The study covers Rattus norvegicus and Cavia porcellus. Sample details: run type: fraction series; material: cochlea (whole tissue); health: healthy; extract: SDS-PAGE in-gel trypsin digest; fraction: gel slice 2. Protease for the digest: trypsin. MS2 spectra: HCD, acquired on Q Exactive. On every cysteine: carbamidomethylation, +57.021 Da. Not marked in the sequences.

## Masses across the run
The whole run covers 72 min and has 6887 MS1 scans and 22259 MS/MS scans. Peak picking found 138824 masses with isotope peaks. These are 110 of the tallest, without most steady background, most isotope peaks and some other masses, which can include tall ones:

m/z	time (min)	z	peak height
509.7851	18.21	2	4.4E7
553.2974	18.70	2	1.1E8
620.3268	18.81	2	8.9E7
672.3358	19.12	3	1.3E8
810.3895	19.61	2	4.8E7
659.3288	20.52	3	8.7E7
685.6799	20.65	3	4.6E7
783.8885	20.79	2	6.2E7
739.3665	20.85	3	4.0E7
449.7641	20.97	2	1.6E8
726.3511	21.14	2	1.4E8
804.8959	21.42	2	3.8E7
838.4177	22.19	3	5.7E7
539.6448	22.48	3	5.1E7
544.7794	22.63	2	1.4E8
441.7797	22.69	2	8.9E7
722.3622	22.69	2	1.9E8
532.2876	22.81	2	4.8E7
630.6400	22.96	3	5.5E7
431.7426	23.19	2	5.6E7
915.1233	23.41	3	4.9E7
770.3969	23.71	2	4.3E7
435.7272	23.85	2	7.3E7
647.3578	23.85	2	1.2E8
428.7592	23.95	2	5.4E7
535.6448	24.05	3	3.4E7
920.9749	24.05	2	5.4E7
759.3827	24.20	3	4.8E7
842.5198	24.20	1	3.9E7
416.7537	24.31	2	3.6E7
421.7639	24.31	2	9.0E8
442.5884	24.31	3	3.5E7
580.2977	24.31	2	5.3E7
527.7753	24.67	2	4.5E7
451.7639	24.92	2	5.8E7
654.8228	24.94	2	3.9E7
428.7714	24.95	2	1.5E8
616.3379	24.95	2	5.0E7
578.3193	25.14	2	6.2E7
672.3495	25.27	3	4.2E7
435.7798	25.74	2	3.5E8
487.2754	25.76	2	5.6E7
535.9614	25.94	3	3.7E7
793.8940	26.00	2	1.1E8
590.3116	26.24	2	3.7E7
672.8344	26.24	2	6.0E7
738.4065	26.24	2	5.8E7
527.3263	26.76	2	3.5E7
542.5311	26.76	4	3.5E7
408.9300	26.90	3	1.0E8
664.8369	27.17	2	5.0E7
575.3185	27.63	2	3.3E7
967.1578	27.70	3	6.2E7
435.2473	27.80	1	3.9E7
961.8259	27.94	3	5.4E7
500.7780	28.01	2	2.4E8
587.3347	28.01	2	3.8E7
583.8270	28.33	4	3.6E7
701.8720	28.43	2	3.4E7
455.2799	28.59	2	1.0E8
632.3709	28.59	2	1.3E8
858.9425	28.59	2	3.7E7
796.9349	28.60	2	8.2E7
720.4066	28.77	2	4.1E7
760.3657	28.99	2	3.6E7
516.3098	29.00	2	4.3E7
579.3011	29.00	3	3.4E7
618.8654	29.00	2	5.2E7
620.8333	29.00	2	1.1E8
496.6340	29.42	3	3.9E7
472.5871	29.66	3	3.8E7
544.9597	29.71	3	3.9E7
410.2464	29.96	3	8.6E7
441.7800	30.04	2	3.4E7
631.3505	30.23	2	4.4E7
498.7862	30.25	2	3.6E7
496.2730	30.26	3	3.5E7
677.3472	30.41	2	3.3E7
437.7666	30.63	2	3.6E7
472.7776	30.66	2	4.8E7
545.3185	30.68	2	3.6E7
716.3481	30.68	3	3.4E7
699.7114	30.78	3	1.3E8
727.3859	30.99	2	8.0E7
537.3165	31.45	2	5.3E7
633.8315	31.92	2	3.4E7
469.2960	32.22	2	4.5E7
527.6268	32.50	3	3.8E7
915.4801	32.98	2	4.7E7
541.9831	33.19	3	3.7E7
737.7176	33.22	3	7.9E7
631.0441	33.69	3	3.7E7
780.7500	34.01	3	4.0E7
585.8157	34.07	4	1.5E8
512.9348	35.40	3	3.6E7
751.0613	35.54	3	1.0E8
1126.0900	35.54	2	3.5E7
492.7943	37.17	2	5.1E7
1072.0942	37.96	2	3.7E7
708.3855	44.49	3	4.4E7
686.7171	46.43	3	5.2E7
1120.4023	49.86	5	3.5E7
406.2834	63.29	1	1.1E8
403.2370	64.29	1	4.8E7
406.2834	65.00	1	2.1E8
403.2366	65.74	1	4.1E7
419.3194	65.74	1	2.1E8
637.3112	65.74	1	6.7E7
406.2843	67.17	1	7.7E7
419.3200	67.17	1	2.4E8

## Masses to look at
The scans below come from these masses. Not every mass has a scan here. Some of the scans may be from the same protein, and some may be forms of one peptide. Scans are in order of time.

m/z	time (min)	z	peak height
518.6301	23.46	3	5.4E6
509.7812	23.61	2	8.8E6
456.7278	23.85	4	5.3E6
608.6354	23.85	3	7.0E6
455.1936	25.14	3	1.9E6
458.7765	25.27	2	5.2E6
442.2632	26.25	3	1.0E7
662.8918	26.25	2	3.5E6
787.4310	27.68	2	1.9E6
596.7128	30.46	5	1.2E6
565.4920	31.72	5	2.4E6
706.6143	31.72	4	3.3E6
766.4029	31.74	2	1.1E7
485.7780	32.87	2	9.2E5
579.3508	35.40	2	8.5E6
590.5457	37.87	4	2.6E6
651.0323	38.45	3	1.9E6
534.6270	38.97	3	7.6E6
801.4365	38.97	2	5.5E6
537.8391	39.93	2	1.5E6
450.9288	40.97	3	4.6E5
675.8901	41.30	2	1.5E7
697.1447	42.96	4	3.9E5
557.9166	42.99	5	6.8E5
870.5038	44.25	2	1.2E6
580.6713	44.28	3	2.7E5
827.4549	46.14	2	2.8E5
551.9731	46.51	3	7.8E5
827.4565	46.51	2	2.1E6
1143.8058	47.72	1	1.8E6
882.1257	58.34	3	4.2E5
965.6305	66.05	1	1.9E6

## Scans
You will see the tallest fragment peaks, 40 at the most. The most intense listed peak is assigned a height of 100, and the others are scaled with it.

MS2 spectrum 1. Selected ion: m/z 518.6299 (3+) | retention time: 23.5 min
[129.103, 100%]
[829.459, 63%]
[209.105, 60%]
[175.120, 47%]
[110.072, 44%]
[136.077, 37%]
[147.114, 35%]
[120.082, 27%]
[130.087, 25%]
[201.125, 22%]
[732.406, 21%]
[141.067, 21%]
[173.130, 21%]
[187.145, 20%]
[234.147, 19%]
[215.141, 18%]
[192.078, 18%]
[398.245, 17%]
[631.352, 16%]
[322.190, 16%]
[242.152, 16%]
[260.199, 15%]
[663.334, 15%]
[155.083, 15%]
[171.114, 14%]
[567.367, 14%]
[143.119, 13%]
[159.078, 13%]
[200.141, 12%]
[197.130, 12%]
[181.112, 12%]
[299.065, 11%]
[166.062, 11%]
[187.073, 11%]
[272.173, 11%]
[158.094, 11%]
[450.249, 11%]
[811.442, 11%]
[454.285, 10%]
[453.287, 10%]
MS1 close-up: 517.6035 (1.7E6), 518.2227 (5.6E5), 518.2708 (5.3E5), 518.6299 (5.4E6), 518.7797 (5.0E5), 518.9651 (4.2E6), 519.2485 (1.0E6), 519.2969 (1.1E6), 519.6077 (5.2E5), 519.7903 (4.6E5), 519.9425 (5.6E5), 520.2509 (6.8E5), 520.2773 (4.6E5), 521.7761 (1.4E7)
Candidate: AHIQFKPTLSQQR (high, 99%)
Source protein: Inter alpha-trypsin inhibitor, heavy chain 4 (Itih4, F7EYF5)
Matched peaks:
  829.459 y7
  209.105 b2
  175.120 y1
  110.072 H immonium
  120.082 F immonium
  732.406 y6
  631.352 y5
  322.190 b3
  181.112 a2
  158.094 y1-NH3
  450.249 b4
  811.442 y7-H2O

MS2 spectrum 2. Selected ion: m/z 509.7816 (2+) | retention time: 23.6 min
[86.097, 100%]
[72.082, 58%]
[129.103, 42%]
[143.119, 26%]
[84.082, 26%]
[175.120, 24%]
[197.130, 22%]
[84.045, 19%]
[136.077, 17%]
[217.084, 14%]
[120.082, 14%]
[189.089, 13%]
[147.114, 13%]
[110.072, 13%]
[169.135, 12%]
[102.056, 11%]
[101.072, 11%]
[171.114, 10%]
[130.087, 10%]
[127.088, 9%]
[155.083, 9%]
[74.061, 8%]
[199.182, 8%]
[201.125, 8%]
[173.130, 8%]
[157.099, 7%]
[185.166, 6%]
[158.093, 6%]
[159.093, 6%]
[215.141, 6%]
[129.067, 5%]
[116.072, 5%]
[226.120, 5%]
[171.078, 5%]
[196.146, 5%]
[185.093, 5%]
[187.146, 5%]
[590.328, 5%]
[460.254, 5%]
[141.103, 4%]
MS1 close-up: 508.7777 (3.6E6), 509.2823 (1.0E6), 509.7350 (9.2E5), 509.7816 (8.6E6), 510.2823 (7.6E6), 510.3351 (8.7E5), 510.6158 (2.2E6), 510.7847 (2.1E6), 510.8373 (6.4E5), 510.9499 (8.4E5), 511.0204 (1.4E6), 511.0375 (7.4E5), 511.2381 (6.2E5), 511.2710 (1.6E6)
Candidate: no reliable match

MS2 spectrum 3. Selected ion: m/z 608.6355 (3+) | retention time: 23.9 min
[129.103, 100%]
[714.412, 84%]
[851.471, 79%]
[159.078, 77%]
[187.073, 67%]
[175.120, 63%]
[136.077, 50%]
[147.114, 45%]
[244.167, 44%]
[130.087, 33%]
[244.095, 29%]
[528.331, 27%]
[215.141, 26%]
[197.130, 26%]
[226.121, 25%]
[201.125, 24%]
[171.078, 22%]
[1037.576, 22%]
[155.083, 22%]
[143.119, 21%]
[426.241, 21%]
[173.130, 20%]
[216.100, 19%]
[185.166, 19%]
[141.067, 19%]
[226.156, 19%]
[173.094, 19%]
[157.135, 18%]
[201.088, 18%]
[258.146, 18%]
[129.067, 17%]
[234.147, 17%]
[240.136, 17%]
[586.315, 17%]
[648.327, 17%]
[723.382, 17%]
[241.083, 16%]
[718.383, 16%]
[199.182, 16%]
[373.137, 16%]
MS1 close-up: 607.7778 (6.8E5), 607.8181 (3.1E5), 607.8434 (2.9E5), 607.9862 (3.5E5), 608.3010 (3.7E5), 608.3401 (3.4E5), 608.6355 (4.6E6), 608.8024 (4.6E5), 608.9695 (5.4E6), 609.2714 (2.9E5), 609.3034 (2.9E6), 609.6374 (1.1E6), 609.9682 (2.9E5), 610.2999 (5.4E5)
Candidate: DAVNEEESVHWQRPK (high, 99%)
Source protein: Alpha-1-macroglobulin (A1m, Q63041)
Matched peaks:
  129.103 y1-H2O
  714.412 y5
  851.471 y6
  159.078 a2
  187.073 b2
  147.114 y1
  244.167 y2
  130.087 y1-NH3
  244.095 internal NE
  528.331 y4
  1037.576 y8
  426.241 y6++
  216.100 internal NE-CO
  226.156 y2-H2O
  258.146 a3
  648.327 y10++
  373.137 internal NEE

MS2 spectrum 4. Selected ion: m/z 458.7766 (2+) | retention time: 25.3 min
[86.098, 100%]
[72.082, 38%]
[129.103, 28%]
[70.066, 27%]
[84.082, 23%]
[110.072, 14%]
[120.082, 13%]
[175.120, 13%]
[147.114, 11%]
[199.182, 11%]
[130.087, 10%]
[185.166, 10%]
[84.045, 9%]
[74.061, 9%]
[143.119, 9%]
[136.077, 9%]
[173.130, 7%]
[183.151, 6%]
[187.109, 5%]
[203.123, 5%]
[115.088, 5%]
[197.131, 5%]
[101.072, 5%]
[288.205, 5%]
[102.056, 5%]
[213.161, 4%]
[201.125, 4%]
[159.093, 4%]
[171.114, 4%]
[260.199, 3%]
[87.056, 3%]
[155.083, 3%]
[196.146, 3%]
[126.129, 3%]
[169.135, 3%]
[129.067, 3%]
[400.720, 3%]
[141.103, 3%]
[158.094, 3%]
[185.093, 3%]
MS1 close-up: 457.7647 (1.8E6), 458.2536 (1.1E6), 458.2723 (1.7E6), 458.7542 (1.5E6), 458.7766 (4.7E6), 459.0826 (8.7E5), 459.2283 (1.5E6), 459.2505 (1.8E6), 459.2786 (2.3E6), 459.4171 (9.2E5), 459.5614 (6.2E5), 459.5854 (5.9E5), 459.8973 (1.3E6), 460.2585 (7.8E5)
Candidate: unidentified

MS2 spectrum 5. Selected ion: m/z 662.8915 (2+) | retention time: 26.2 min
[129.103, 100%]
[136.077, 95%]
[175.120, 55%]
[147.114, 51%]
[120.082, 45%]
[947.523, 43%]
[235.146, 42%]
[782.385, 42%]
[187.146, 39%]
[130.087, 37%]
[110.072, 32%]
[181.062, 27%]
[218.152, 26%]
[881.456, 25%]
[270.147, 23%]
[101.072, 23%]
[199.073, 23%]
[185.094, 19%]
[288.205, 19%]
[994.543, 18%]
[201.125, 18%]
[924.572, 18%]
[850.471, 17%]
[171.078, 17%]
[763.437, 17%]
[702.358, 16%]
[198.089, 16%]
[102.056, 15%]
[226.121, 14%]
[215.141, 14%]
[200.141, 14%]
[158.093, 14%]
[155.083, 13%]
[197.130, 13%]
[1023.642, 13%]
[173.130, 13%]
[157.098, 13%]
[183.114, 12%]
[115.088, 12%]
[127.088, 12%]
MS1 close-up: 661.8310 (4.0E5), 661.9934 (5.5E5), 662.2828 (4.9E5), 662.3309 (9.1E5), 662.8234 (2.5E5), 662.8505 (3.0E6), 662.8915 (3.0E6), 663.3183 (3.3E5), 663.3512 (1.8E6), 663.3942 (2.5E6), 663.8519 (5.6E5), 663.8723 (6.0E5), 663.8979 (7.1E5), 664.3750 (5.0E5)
Candidate: LRDQGPDVLLAK (fairly high, 90%)
Source protein: Inter alpha-trypsin inhibitor, heavy chain 4 (Itih4, F7EYF5)
Matched peaks:
  129.103 y1-H2O
  147.114 y1
  782.385 b7
  130.087 y1-NH3
  218.152 y2
  881.456 b8
  101.072 Q immonium
  994.543 b9
  201.125 y2-NH3
  200.141 y2-H2O

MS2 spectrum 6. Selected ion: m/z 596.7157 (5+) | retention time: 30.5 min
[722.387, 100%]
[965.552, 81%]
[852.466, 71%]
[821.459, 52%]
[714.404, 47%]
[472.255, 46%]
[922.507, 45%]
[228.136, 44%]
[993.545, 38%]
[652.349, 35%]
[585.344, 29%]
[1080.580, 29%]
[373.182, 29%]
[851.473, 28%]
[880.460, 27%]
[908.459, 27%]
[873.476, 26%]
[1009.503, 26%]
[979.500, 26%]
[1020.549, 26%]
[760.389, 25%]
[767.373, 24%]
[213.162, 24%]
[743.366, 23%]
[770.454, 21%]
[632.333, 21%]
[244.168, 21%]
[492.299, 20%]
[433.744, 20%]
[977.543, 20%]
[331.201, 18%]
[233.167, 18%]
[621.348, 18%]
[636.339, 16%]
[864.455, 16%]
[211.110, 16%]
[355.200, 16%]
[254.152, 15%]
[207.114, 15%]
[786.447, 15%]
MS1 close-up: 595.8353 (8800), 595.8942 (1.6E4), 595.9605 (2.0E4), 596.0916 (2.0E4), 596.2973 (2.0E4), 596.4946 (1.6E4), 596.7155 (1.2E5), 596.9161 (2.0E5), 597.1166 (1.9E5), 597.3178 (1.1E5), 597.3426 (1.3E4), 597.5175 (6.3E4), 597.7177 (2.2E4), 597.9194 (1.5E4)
Against scan 3, the neutral mass is about 1155.66 Da heavier. Shared peaks include scan 3's y2, y5 and y6.
Candidate: RSEVLESLNKDAVNEEESVHWQRPK (fairly high, 90%)
Source protein: Alpha-1-macroglobulin (A1m, Q63041)
Matched peaks:
  714.404 y5
  472.255 b4
  585.344 b5
  373.182 b3
  851.473 y6
  1020.549 y8-NH3
  244.168 y2
  636.339 b11++
Another precursor seems to contribute: LSATVTEAFVR, charge 2, m/z 597.34; its peaks: y4 492.299, y6 722.387, y7 821.459, y8 922.507, y9 993.545, y10 1080.580

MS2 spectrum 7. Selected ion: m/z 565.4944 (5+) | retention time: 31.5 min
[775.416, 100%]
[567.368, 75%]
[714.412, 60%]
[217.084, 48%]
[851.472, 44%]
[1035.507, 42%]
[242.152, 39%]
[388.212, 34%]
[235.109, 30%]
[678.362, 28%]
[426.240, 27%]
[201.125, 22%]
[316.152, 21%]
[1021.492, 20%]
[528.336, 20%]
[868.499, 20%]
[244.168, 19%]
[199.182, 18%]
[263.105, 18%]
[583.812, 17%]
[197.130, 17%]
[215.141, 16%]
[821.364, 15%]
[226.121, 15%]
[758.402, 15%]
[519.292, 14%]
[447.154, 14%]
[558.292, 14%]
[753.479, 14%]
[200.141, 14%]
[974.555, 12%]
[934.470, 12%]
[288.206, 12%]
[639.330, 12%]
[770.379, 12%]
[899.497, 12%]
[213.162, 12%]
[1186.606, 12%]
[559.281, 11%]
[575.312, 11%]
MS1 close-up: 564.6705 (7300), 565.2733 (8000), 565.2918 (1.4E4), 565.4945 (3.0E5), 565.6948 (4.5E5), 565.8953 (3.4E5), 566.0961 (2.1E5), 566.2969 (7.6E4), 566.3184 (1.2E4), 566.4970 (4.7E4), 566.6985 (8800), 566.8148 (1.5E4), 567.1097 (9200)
Against scan 6, this peptide measures about 156.11 Da lighter. Shared peaks include scan 6's y2, y5 and y6. Moved by the same mass, divided by the ion's charge: scan 6's b4 to 316.152 (b3 here), b11++ to 558.292 (b10++ here).
Candidate: SEVLESLNKDAVNEEESVHWQRPK (fairly high, 90%)
Source protein: Alpha-1-macroglobulin (A1m, Q63041)
Matched peaks:
  714.412 y5
  217.084 b2
  851.472 y6
  426.240 y6++
  316.152 b3
  528.336 y4
  244.168 y2
  583.812 y9++
  758.402 b7
  519.292 y8++
  558.292 b10++
  639.330 y10-H2O++
  1186.606 b11

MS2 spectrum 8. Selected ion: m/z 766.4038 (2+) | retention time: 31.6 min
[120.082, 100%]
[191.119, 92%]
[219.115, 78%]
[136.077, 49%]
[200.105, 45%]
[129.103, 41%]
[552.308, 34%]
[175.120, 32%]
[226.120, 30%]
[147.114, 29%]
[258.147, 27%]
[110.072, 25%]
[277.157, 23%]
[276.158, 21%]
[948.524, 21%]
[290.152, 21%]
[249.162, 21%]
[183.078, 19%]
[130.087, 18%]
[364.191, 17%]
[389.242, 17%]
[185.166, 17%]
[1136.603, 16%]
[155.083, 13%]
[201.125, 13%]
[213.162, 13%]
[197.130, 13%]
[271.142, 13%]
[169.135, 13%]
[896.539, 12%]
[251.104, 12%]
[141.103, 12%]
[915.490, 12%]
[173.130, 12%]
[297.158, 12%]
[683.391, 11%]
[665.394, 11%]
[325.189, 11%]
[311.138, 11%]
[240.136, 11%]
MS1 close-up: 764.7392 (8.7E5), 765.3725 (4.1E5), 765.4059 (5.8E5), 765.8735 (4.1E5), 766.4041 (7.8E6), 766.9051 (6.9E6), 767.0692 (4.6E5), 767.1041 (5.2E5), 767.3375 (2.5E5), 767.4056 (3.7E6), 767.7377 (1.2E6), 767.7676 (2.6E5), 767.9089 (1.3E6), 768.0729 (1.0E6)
Candidate: AFAQAQSYIYIEK (high, 99%)
Source protein: Alpha-1-macroglobulin (A1m, Q63041)
Matched peaks:
  120.082 F immonium
  191.119 a2
  219.115 b2
  136.077 Y immonium
  200.105 internal AQ
  129.103 y1-H2O
  552.308 y4
  147.114 y1
  258.147 y2-H2O
  277.157 internal YI
  276.158 y2
  290.152 b3
  249.162 internal YI-CO
  130.087 y1-NH3
  364.191 internal SYI
  389.242 y3
  271.142 internal AQA
  251.104 internal SY
  915.490 y7
  665.394 y5

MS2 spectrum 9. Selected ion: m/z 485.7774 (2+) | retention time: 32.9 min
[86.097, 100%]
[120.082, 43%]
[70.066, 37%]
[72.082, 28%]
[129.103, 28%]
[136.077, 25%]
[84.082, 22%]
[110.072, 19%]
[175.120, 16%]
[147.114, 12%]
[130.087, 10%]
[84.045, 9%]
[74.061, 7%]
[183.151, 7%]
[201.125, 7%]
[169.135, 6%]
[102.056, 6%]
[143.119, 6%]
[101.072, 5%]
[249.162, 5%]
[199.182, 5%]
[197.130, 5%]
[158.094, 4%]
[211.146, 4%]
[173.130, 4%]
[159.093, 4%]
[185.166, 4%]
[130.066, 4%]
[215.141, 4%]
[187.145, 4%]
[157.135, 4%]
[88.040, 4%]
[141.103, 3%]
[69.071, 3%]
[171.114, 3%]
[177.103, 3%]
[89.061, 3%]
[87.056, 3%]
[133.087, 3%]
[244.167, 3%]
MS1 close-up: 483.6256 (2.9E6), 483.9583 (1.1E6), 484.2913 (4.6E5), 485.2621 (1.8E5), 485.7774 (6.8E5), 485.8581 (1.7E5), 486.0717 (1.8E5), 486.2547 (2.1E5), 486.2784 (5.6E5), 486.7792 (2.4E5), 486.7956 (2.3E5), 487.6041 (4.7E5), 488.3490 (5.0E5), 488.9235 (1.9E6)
Candidate: YLTFLSAR (low, 40%)
Source protein: Choline transporter-like protein 2 (Slc44a2, B4F795), if the peptide is right
Matched peaks:
  86.097 L/I immonium
  120.082 F immonium
  136.077 Y immonium
  175.120 y1
  74.061 T immonium
  201.125 internal LS
  249.162 a2
  197.130 internal LT-H2O
  158.094 y1-NH3
  173.130 internal LS-CO
  215.141 internal LT
  187.145 internal LT-CO

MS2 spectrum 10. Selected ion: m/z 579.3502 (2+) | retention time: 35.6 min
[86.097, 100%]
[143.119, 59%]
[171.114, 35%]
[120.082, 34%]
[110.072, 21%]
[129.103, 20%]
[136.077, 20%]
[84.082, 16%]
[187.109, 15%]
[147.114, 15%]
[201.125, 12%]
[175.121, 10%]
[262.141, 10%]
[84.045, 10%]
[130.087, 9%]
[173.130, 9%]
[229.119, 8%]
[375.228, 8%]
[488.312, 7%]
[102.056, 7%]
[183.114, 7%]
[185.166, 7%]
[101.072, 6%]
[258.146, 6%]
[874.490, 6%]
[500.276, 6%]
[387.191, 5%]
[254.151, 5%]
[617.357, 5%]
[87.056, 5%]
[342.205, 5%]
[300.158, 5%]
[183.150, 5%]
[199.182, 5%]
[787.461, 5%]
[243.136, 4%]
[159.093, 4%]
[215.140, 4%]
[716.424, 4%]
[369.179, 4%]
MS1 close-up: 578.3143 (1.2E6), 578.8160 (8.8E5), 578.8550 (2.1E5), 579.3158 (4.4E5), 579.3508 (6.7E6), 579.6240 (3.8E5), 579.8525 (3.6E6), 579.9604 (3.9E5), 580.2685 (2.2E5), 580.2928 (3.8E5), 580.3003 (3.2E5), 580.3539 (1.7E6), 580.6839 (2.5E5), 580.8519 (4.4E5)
Candidate: AVLSAVELLDK (high, 99%)
Source protein: Inter alpha-trypsin inhibitor, heavy chain 4 (Itih4, F7EYF5)
Matched peaks:
  86.097 L/I immonium
  143.119 a2
  171.114 b2
  129.103 y1-H2O
  84.082 K-NH3 immonium
  147.114 y1
  201.125 internal LS
  262.141 y2
  84.045 E-H2O immonium
  130.087 y1-NH3
  173.130 internal LS-CO
  229.119 internal VE
  375.228 y3
  488.312 y4
  102.056 E immonium
  183.114 internal LS-H2O
  258.146 internal SAV
  874.490 y8
  387.191 internal SAVE
  617.357 y5
  342.205 internal VEL
  300.158 internal AVE
  787.461 y7
  243.136 internal EL
  215.140 internal EL-CO
  716.424 y6

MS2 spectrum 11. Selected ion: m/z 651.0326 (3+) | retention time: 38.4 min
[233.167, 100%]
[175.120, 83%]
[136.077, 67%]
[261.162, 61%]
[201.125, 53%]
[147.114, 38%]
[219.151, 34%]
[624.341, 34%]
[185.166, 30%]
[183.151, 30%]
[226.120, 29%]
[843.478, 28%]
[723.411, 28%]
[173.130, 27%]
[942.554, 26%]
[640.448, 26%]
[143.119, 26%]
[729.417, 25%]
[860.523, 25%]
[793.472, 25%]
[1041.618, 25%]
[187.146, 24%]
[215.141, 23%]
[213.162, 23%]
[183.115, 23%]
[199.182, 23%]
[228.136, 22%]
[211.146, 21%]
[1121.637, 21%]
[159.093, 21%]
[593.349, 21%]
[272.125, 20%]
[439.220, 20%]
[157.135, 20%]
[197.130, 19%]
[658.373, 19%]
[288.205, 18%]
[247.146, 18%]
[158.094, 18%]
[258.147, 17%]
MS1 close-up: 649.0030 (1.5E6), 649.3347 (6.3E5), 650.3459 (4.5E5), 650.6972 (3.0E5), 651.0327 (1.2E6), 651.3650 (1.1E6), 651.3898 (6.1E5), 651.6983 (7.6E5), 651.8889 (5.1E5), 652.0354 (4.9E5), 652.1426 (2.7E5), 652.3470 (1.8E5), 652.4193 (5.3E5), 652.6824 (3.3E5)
Candidate: LFVDINQGLEVVGKYEK (fairly high, 90%)
Source protein: Inter alpha-trypsin inhibitor, heavy chain 4 (Itih4, F7EYF5)
Matched peaks:
  233.167 a2
  136.077 Y immonium
  261.162 b2
  147.114 y1
  624.341 y5
  723.411 y6
  1121.637 y10
  439.220 y3
  258.147 y2-H2O

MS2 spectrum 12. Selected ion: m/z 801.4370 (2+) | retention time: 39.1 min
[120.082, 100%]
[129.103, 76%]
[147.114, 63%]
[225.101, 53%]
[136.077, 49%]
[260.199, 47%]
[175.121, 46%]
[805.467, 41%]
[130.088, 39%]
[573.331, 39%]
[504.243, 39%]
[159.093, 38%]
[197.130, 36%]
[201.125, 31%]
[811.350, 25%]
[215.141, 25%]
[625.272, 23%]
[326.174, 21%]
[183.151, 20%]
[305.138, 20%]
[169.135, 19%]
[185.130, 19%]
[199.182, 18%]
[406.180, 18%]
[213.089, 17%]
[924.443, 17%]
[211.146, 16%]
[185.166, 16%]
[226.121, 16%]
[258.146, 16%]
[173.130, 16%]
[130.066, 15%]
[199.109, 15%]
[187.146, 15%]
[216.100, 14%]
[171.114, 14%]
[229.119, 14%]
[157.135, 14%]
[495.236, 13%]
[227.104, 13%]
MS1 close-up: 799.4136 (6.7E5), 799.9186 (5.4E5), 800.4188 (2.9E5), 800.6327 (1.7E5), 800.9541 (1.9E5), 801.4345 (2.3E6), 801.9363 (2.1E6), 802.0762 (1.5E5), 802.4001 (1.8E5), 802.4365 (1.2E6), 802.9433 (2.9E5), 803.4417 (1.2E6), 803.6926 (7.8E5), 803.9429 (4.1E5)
Candidate: HSQGNTWLTAFVLK (fairly high, 90%)
Source protein: Alpha-1-macroglobulin (A1m, Q63041)
Matched peaks:
  120.082 F immonium
  129.103 y1-H2O
  147.114 y1
  225.101 b2
  260.199 y2
  130.088 y1-NH3
  504.243 b9-H2O++
  159.093 W immonium
  197.130 internal LT-H2O
  811.350 b7
  215.141 internal LT
  625.272 b6
  406.180 b7++
  924.443 b8
  187.146 internal LT-CO
  216.100 internal SQ

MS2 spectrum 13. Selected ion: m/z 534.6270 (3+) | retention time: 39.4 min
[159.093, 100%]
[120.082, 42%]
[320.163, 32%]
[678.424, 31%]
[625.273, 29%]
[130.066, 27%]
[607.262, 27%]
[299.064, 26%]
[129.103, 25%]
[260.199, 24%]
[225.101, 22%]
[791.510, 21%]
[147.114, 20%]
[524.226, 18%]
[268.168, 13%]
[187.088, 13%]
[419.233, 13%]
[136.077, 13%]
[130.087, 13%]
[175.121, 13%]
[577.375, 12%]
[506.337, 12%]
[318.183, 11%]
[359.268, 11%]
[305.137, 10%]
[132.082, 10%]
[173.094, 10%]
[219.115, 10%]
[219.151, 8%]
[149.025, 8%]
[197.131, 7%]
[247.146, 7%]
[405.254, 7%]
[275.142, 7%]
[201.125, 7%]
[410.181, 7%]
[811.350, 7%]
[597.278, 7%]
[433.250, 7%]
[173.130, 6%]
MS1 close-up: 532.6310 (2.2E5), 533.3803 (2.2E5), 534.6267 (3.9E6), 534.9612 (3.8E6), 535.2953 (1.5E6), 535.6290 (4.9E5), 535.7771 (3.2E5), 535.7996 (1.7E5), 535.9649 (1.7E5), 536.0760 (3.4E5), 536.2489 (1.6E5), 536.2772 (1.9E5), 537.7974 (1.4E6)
Same neutral mass as scan 12, at another charge and at about the same time. The peaks in common include that scan's b2, b6, b7, y1 and y2.
Candidate: HSQGNTWLTAFVLK (high, 99%)
Source protein: Alpha-1-macroglobulin (A1m, Q63041)
Matched peaks:
  159.093 W immonium
  120.082 F immonium
  320.163 internal TAF
  678.424 y6
  625.273 b6
  607.262 b6-H2O
  129.103 y1-H2O
  260.199 y2
  225.101 b2
  791.510 y7
  147.114 y1
  524.226 b5
  419.233 internal TAFV
  130.087 y1-NH3
  577.375 y5
  506.337 y4
  318.183 internal AFV
  359.268 y3
  173.094 internal TA
  219.115 internal AF
  219.151 internal FV-CO
  247.146 internal FV
  410.181 b4
  811.350 b7
  597.278 a6
  433.250 internal LTAF

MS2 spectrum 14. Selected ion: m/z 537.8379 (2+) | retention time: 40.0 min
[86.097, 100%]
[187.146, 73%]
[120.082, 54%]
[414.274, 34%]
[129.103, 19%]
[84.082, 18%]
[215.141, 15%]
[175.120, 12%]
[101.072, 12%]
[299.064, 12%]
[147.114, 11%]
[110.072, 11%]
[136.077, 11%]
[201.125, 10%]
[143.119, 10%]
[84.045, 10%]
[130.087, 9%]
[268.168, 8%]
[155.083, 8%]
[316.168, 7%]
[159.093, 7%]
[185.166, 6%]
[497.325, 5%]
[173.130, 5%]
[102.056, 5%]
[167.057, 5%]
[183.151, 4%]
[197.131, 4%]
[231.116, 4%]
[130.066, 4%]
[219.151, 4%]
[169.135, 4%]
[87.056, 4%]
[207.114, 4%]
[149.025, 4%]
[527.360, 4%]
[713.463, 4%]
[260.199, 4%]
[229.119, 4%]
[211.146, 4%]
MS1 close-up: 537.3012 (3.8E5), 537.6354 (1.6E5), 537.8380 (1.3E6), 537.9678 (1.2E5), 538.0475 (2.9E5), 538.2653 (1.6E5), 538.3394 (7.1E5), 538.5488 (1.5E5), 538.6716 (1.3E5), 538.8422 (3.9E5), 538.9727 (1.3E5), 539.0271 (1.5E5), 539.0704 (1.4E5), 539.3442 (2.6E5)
Candidate: TLFSVLPGLK (high, 99%)
Source protein: Inter alpha-trypsin inhibitor, heavy chain 4 (Itih4, F7EYF5)
Matched peaks:
  86.097 L/I immonium
  187.146 a2
  120.082 F immonium
  414.274 y4
  129.103 y1-H2O
  84.082 K-NH3 immonium
  215.141 b2
  147.114 y1
  130.087 y1-NH3
  268.168 internal LPG
  155.083 internal PG
  183.151 internal LP-CO
  197.131 b2-H2O
  527.360 y5
  713.463 y7
  260.199 y2
  211.146 internal LP

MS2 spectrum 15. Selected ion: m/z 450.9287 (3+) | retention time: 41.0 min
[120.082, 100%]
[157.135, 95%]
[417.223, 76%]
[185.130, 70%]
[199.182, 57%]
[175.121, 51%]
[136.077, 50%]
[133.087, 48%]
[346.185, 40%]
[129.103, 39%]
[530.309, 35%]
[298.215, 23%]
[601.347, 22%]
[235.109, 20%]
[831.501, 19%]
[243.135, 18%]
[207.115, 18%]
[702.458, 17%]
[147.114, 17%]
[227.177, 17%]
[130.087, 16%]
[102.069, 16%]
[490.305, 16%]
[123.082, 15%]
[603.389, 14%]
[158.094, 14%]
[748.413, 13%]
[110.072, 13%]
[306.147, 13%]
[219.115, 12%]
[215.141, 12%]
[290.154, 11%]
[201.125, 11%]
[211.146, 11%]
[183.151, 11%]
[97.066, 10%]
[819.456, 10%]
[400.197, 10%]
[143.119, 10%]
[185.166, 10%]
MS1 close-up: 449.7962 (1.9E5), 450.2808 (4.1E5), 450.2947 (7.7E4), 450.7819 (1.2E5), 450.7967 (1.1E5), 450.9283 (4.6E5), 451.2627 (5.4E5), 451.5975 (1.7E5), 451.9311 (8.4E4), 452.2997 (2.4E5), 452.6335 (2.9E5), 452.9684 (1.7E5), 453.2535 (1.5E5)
Candidate: ALLAYAFALAGNR (high, 99%)
Source protein: Alpha-1-macroglobulin (A1m, Q63041)
Matched peaks:
  120.082 F immonium
  157.135 a2
  417.223 y4
  185.130 b2
  199.182 internal LL-CO
  175.121 y1
  136.077 Y immonium
  346.185 y3
  530.309 y5
  298.215 b3
  601.347 y6
  235.109 internal AY
  207.115 internal AY-CO
  227.177 internal LL
  158.094 y1-NH3
  748.413 y7
  306.147 internal AYA
  219.115 internal AF
  290.154 internal AFA
  819.456 y8
  400.197 y4-NH3

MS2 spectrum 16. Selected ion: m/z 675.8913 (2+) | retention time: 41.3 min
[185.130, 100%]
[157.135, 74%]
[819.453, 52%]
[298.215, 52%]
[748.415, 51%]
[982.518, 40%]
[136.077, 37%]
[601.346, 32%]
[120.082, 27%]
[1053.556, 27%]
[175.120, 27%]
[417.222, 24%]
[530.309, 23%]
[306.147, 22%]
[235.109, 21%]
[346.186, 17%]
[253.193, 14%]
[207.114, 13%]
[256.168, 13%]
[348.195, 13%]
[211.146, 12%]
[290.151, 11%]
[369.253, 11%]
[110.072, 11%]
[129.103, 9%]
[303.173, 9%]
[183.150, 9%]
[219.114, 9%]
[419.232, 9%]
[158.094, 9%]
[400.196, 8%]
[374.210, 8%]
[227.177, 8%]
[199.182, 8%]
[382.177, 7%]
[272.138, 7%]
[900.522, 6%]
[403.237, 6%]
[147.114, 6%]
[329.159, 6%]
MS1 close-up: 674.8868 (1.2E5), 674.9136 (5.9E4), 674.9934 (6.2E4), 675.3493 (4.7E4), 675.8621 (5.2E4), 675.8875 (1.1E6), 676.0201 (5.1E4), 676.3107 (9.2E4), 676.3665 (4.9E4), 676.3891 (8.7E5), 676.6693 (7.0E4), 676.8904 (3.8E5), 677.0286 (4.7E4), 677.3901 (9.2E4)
Same neutral mass as scan 15, in a different charge state and at about the same time. Recurring here: that scan's b3, y1, y3, y4, y5, y6, y7 and y8.
Candidate: ALLAYAFALAGNR (high, 99%)
Source protein: Alpha-1-macroglobulin (A1m, Q63041)
Matched peaks:
  185.130 b2
  157.135 a2
  819.453 y8
  298.215 b3
  748.415 y7
  982.518 y9
  136.077 Y immonium
  601.346 y6
  120.082 F immonium
  1053.556 y10
  175.120 y1
  417.222 y4
  530.309 y5
  306.147 internal AYA
  235.109 internal AY
  346.186 y3
  207.114 internal AY-CO
  256.168 internal ALA
  348.195 internal LAY
  290.151 internal AFA
  369.253 b4
  219.114 internal AF
  419.232 internal LAYA
  158.094 y1-NH3
  400.196 y4-NH3
  227.177 internal LL
  199.182 internal LL-CO
  382.177 internal YAF
  272.138 y2-NH3
  403.237 internal AFAL
  329.159 y3-NH3

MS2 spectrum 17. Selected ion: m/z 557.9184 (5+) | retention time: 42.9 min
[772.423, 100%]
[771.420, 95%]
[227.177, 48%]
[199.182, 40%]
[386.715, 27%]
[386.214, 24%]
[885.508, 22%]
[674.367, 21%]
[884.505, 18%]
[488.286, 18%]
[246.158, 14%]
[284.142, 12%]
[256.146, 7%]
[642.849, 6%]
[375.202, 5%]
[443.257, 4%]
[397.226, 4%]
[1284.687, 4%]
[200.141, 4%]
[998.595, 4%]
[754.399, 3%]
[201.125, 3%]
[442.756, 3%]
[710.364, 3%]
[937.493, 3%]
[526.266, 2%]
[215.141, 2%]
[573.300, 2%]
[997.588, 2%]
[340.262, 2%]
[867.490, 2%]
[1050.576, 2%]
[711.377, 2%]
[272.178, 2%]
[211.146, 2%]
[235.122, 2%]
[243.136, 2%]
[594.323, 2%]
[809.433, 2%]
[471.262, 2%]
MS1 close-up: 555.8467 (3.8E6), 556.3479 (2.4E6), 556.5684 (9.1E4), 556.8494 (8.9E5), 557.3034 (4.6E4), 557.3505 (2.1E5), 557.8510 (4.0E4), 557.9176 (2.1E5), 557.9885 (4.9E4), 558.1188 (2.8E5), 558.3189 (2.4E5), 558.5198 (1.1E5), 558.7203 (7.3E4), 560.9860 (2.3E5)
Candidate: NIGFSWIEVTILKPHLQVHATPER (fairly high, 90%)
Source protein: Inter alpha-trypsin inhibitor, heavy chain 4 (Itih4, F7EYF5)
Matched peaks:
  642.849 y11++
  1284.687 y11
  200.141 a2
  710.364 y6
  937.493 y8
  573.300 y5
  1050.576 y9
  594.323 y10++
  809.433 y7

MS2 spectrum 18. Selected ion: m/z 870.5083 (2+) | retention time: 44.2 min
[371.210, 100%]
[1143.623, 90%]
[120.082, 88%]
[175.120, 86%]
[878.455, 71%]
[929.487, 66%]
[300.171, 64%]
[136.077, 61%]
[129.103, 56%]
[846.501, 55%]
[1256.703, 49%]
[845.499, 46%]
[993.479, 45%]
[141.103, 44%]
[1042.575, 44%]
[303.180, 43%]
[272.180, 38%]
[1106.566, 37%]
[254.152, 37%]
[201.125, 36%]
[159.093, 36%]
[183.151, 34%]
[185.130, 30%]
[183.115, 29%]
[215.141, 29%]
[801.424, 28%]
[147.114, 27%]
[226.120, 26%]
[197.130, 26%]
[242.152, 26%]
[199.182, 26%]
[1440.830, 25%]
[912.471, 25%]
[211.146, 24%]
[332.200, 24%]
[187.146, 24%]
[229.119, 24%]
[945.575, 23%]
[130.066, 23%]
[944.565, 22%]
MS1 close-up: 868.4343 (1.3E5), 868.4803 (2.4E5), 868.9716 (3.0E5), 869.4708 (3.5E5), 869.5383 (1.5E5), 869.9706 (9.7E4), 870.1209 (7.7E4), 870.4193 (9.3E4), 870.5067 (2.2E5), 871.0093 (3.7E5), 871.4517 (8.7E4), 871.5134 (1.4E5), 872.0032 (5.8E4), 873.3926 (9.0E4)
Candidate: LWALLTIQQQLEQR (high, 99%)
Source protein: Inter alpha-trypsin inhibitor, heavy chain 4 (Itih4, F7EYF5)
Matched peaks:
  371.210 b3
  1143.623 y9
  175.120 y1
  929.487 y7
  300.171 b2
  1256.703 y10
  1042.575 y8
  303.180 y2
  272.180 a2
  159.093 W immonium
  185.130 internal AL
  215.141 internal LT
  801.424 y6
  197.130 internal LT-H2O
  242.152 internal IQ
  1440.830 y12
  912.471 y7-NH3
  187.146 internal LT-CO

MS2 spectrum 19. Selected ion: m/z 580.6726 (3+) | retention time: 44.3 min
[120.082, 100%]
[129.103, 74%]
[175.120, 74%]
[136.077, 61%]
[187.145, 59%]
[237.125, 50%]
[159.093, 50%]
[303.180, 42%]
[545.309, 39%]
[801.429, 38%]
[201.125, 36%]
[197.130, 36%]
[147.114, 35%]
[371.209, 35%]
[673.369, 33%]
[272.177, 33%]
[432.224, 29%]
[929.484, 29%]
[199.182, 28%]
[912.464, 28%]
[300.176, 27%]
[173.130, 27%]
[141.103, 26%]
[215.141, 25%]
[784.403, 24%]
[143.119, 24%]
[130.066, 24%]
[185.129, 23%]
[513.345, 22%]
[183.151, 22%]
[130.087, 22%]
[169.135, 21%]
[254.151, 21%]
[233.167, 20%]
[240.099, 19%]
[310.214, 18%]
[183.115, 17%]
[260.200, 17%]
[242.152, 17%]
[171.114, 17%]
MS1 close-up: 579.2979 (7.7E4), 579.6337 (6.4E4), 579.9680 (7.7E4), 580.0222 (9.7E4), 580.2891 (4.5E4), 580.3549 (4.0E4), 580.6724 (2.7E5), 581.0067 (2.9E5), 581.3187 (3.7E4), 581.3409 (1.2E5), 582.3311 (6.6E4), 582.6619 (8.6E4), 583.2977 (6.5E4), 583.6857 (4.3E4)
Same neutral mass as scan 18, in a different charge state and at about the same time. The peaks in common include that scan's b2, b3, y1, y2, y6 and y7.
Candidate: LWALLTIQQQLEQR (high, 99%)
Source protein: Inter alpha-trypsin inhibitor, heavy chain 4 (Itih4, F7EYF5)
Matched peaks:
  175.120 y1
  159.093 W immonium
  303.180 y2
  545.309 y4
  801.429 y6
  371.209 b3
  673.369 y5
  272.177 a2
  432.224 y3
  929.484 y7
  912.464 y7-NH3
  300.176 b2
  784.403 y6-NH3

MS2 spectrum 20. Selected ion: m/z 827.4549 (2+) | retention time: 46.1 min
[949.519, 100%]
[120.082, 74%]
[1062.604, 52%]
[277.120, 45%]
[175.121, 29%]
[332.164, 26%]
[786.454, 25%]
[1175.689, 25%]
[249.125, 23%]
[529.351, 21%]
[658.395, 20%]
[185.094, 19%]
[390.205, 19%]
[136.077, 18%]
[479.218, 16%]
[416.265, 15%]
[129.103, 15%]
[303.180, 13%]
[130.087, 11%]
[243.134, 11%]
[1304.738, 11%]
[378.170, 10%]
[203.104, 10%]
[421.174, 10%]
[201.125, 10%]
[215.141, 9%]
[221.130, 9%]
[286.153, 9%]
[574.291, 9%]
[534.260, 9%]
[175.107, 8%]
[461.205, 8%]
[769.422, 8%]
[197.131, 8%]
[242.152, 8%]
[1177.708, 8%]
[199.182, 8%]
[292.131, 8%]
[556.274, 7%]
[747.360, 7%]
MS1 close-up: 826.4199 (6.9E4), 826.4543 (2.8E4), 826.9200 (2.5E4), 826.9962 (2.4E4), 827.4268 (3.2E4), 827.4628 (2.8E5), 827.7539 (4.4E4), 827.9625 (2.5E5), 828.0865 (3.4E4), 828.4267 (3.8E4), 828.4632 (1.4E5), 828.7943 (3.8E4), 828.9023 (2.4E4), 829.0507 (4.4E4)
Candidate: TTFELIYQELLQR (high, 99%)
Source protein: Inter alpha-trypsin inhibitor, heavy chain 4 (Itih4, F7EYF5)
Matched peaks:
  949.519 y7
  120.082 F immonium
  1062.604 y8
  277.120 internal FE
  175.121 y1
  332.164 b3-H2O
  786.454 y6
  1175.689 y9
  249.125 internal TF
  529.351 y4
  658.395 y5
  185.094 b2-H2O
  390.205 internal FEL
  136.077 Y immonium
  479.218 b4
  416.265 y3
  303.180 y2
  243.134 internal EL
  1304.738 y10
  378.170 internal TFE
  203.104 b2
  421.174 internal YQE
  215.141 internal EL-CO
  221.130 internal TF-CO
  286.153 y2-NH3
  574.291 b5-H2O
  534.260 internal IYQE
  175.107 a2
  461.205 b4-H2O
  769.422 y6-NH3
  242.152 internal LQ
  292.131 internal YQ

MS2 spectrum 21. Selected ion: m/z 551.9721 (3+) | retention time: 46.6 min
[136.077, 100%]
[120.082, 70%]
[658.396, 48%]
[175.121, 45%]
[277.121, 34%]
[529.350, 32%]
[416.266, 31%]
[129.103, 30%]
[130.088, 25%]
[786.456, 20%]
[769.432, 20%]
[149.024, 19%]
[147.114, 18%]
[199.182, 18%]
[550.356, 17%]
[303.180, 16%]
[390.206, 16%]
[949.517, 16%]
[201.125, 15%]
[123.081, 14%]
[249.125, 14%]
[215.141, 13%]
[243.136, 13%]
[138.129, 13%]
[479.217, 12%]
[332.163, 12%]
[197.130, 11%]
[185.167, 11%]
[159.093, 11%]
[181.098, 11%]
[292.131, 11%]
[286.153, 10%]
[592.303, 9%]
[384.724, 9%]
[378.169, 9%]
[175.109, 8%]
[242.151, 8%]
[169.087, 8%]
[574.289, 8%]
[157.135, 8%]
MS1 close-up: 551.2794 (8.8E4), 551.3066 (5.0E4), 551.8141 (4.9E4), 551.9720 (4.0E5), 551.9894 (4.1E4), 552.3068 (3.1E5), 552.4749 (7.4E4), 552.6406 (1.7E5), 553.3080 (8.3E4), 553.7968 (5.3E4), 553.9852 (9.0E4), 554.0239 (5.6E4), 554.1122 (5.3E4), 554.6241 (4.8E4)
The same neutral mass as scan 20, at another charge and at about the same time. The peaks in common include that scan's b4, y1, y2, y3, y4, y5, y6 and y7.
Candidate: TTFELIYQELLQR (high, 99%)
Source protein: Inter alpha-trypsin inhibitor, heavy chain 4 (Itih4, F7EYF5)
Matched peaks:
  136.077 Y immonium
  120.082 F immonium
  658.396 y5
  175.121 y1
  277.121 internal FE
  529.350 y4
  416.266 y3
  786.456 y6
  769.432 y6-NH3
  303.180 y2
  390.206 internal FEL
  949.517 y7
  249.125 internal TF
  215.141 internal EL-CO
  243.136 internal EL
  479.217 b4
  332.163 b3-H2O
  292.131 internal YQ
  286.153 y2-NH3
  592.303 b5
  384.724 y6-H2O++
  378.169 internal TFE
  175.109 a2
  242.151 internal LQ
  574.289 b5-H2O

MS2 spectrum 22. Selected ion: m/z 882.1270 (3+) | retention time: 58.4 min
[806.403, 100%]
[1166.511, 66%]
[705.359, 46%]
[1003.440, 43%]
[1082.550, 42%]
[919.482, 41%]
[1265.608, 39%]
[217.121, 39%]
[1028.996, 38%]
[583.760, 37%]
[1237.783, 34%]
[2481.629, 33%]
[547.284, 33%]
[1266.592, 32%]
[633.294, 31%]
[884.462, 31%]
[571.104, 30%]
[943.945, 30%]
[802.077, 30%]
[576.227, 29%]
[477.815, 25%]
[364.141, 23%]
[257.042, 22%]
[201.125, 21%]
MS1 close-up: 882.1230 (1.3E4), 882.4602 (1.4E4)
Candidate: APSAEVEM(ox)TAYVLLAYLTSASSRPT (low, 60%) / AP(ox)SAEVEMTAYVLLAYLTSASSRPT (very low, 25%)
Source protein: Alpha-1-macroglobulin (A1m, Q63041)
Matched peaks under the best match:
  806.403 y8
  1166.511 b11
  705.359 y7
  1003.440 b10
  1082.550 y10
  919.482 y9
  217.121 y2
  547.284 y5

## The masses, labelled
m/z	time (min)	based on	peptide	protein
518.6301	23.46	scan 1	AHIQFKPTLSQQR	Itih4
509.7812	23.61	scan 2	no label	-
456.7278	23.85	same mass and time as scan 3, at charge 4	DAVNEEESVHWQRPK	A1m
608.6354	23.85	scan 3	DAVNEEESVHWQRPK	A1m
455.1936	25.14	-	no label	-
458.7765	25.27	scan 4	no label	-
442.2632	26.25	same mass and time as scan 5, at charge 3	LRDQGPDVLLAK	Itih4
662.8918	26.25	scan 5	LRDQGPDVLLAK	Itih4
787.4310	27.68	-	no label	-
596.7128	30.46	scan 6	RSEVLESLNKDAVNEEESVHWQRPK	A1m
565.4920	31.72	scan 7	SEVLESLNKDAVNEEESVHWQRPK	A1m
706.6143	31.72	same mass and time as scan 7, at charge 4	SEVLESLNKDAVNEEESVHWQRPK	A1m
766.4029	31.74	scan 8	AFAQAQSYIYIEK	A1m
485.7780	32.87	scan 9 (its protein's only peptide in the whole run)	YLTFLSAR (only a guess)	Slc44a2, if the peptide is right (rests on one peptide)
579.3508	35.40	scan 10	AVLSAVELLDK	Itih4
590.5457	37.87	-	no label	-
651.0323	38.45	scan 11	LFVDINQGLEVVGKYEK	Itih4
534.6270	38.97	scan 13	HSQGNTWLTAFVLK	A1m
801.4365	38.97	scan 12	HSQGNTWLTAFVLK	A1m
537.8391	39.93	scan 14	TLFSVLPGLK	Itih4
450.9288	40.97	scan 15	ALLAYAFALAGNR	A1m
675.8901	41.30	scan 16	ALLAYAFALAGNR	A1m
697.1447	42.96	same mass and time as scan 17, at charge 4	NIGFSWIEVTILKPHLQVHATPER	Itih4
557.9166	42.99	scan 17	NIGFSWIEVTILKPHLQVHATPER	Itih4
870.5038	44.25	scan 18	LWALLTIQQQLEQR	Itih4
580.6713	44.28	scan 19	LWALLTIQQQLEQR	Itih4
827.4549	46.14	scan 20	TTFELIYQELLQR	Itih4
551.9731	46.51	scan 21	TTFELIYQELLQR	Itih4
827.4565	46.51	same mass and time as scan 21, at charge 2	TTFELIYQELLQR	Itih4
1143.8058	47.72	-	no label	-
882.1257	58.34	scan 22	APSAEVEM(ox)TAYVLLAYLTSASSRPT (site uncertain)	A1m
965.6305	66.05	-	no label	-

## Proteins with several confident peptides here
- Scans 1, 5, 10, 11, 14, 17, 18, 19, 20 and 21: 8 peptides of Inter alpha-trypsin inhibitor, heavy chain 4 (Itih4, F7EYF5). These scans cover residues 140-152, 211-223, 355-365, 497-508, 547-560, 769-809 and 826-835 of its 933 residues.
- Scans 3, 6, 7, 8, 12, 13, 15, 16 and 22: 7 peptides of Alpha-1-macroglobulin (A1m, Q63041). These scans cover residues 1049-1075, 1162-1174, 1177-1201 and 1219-1243 of its 1500 residues.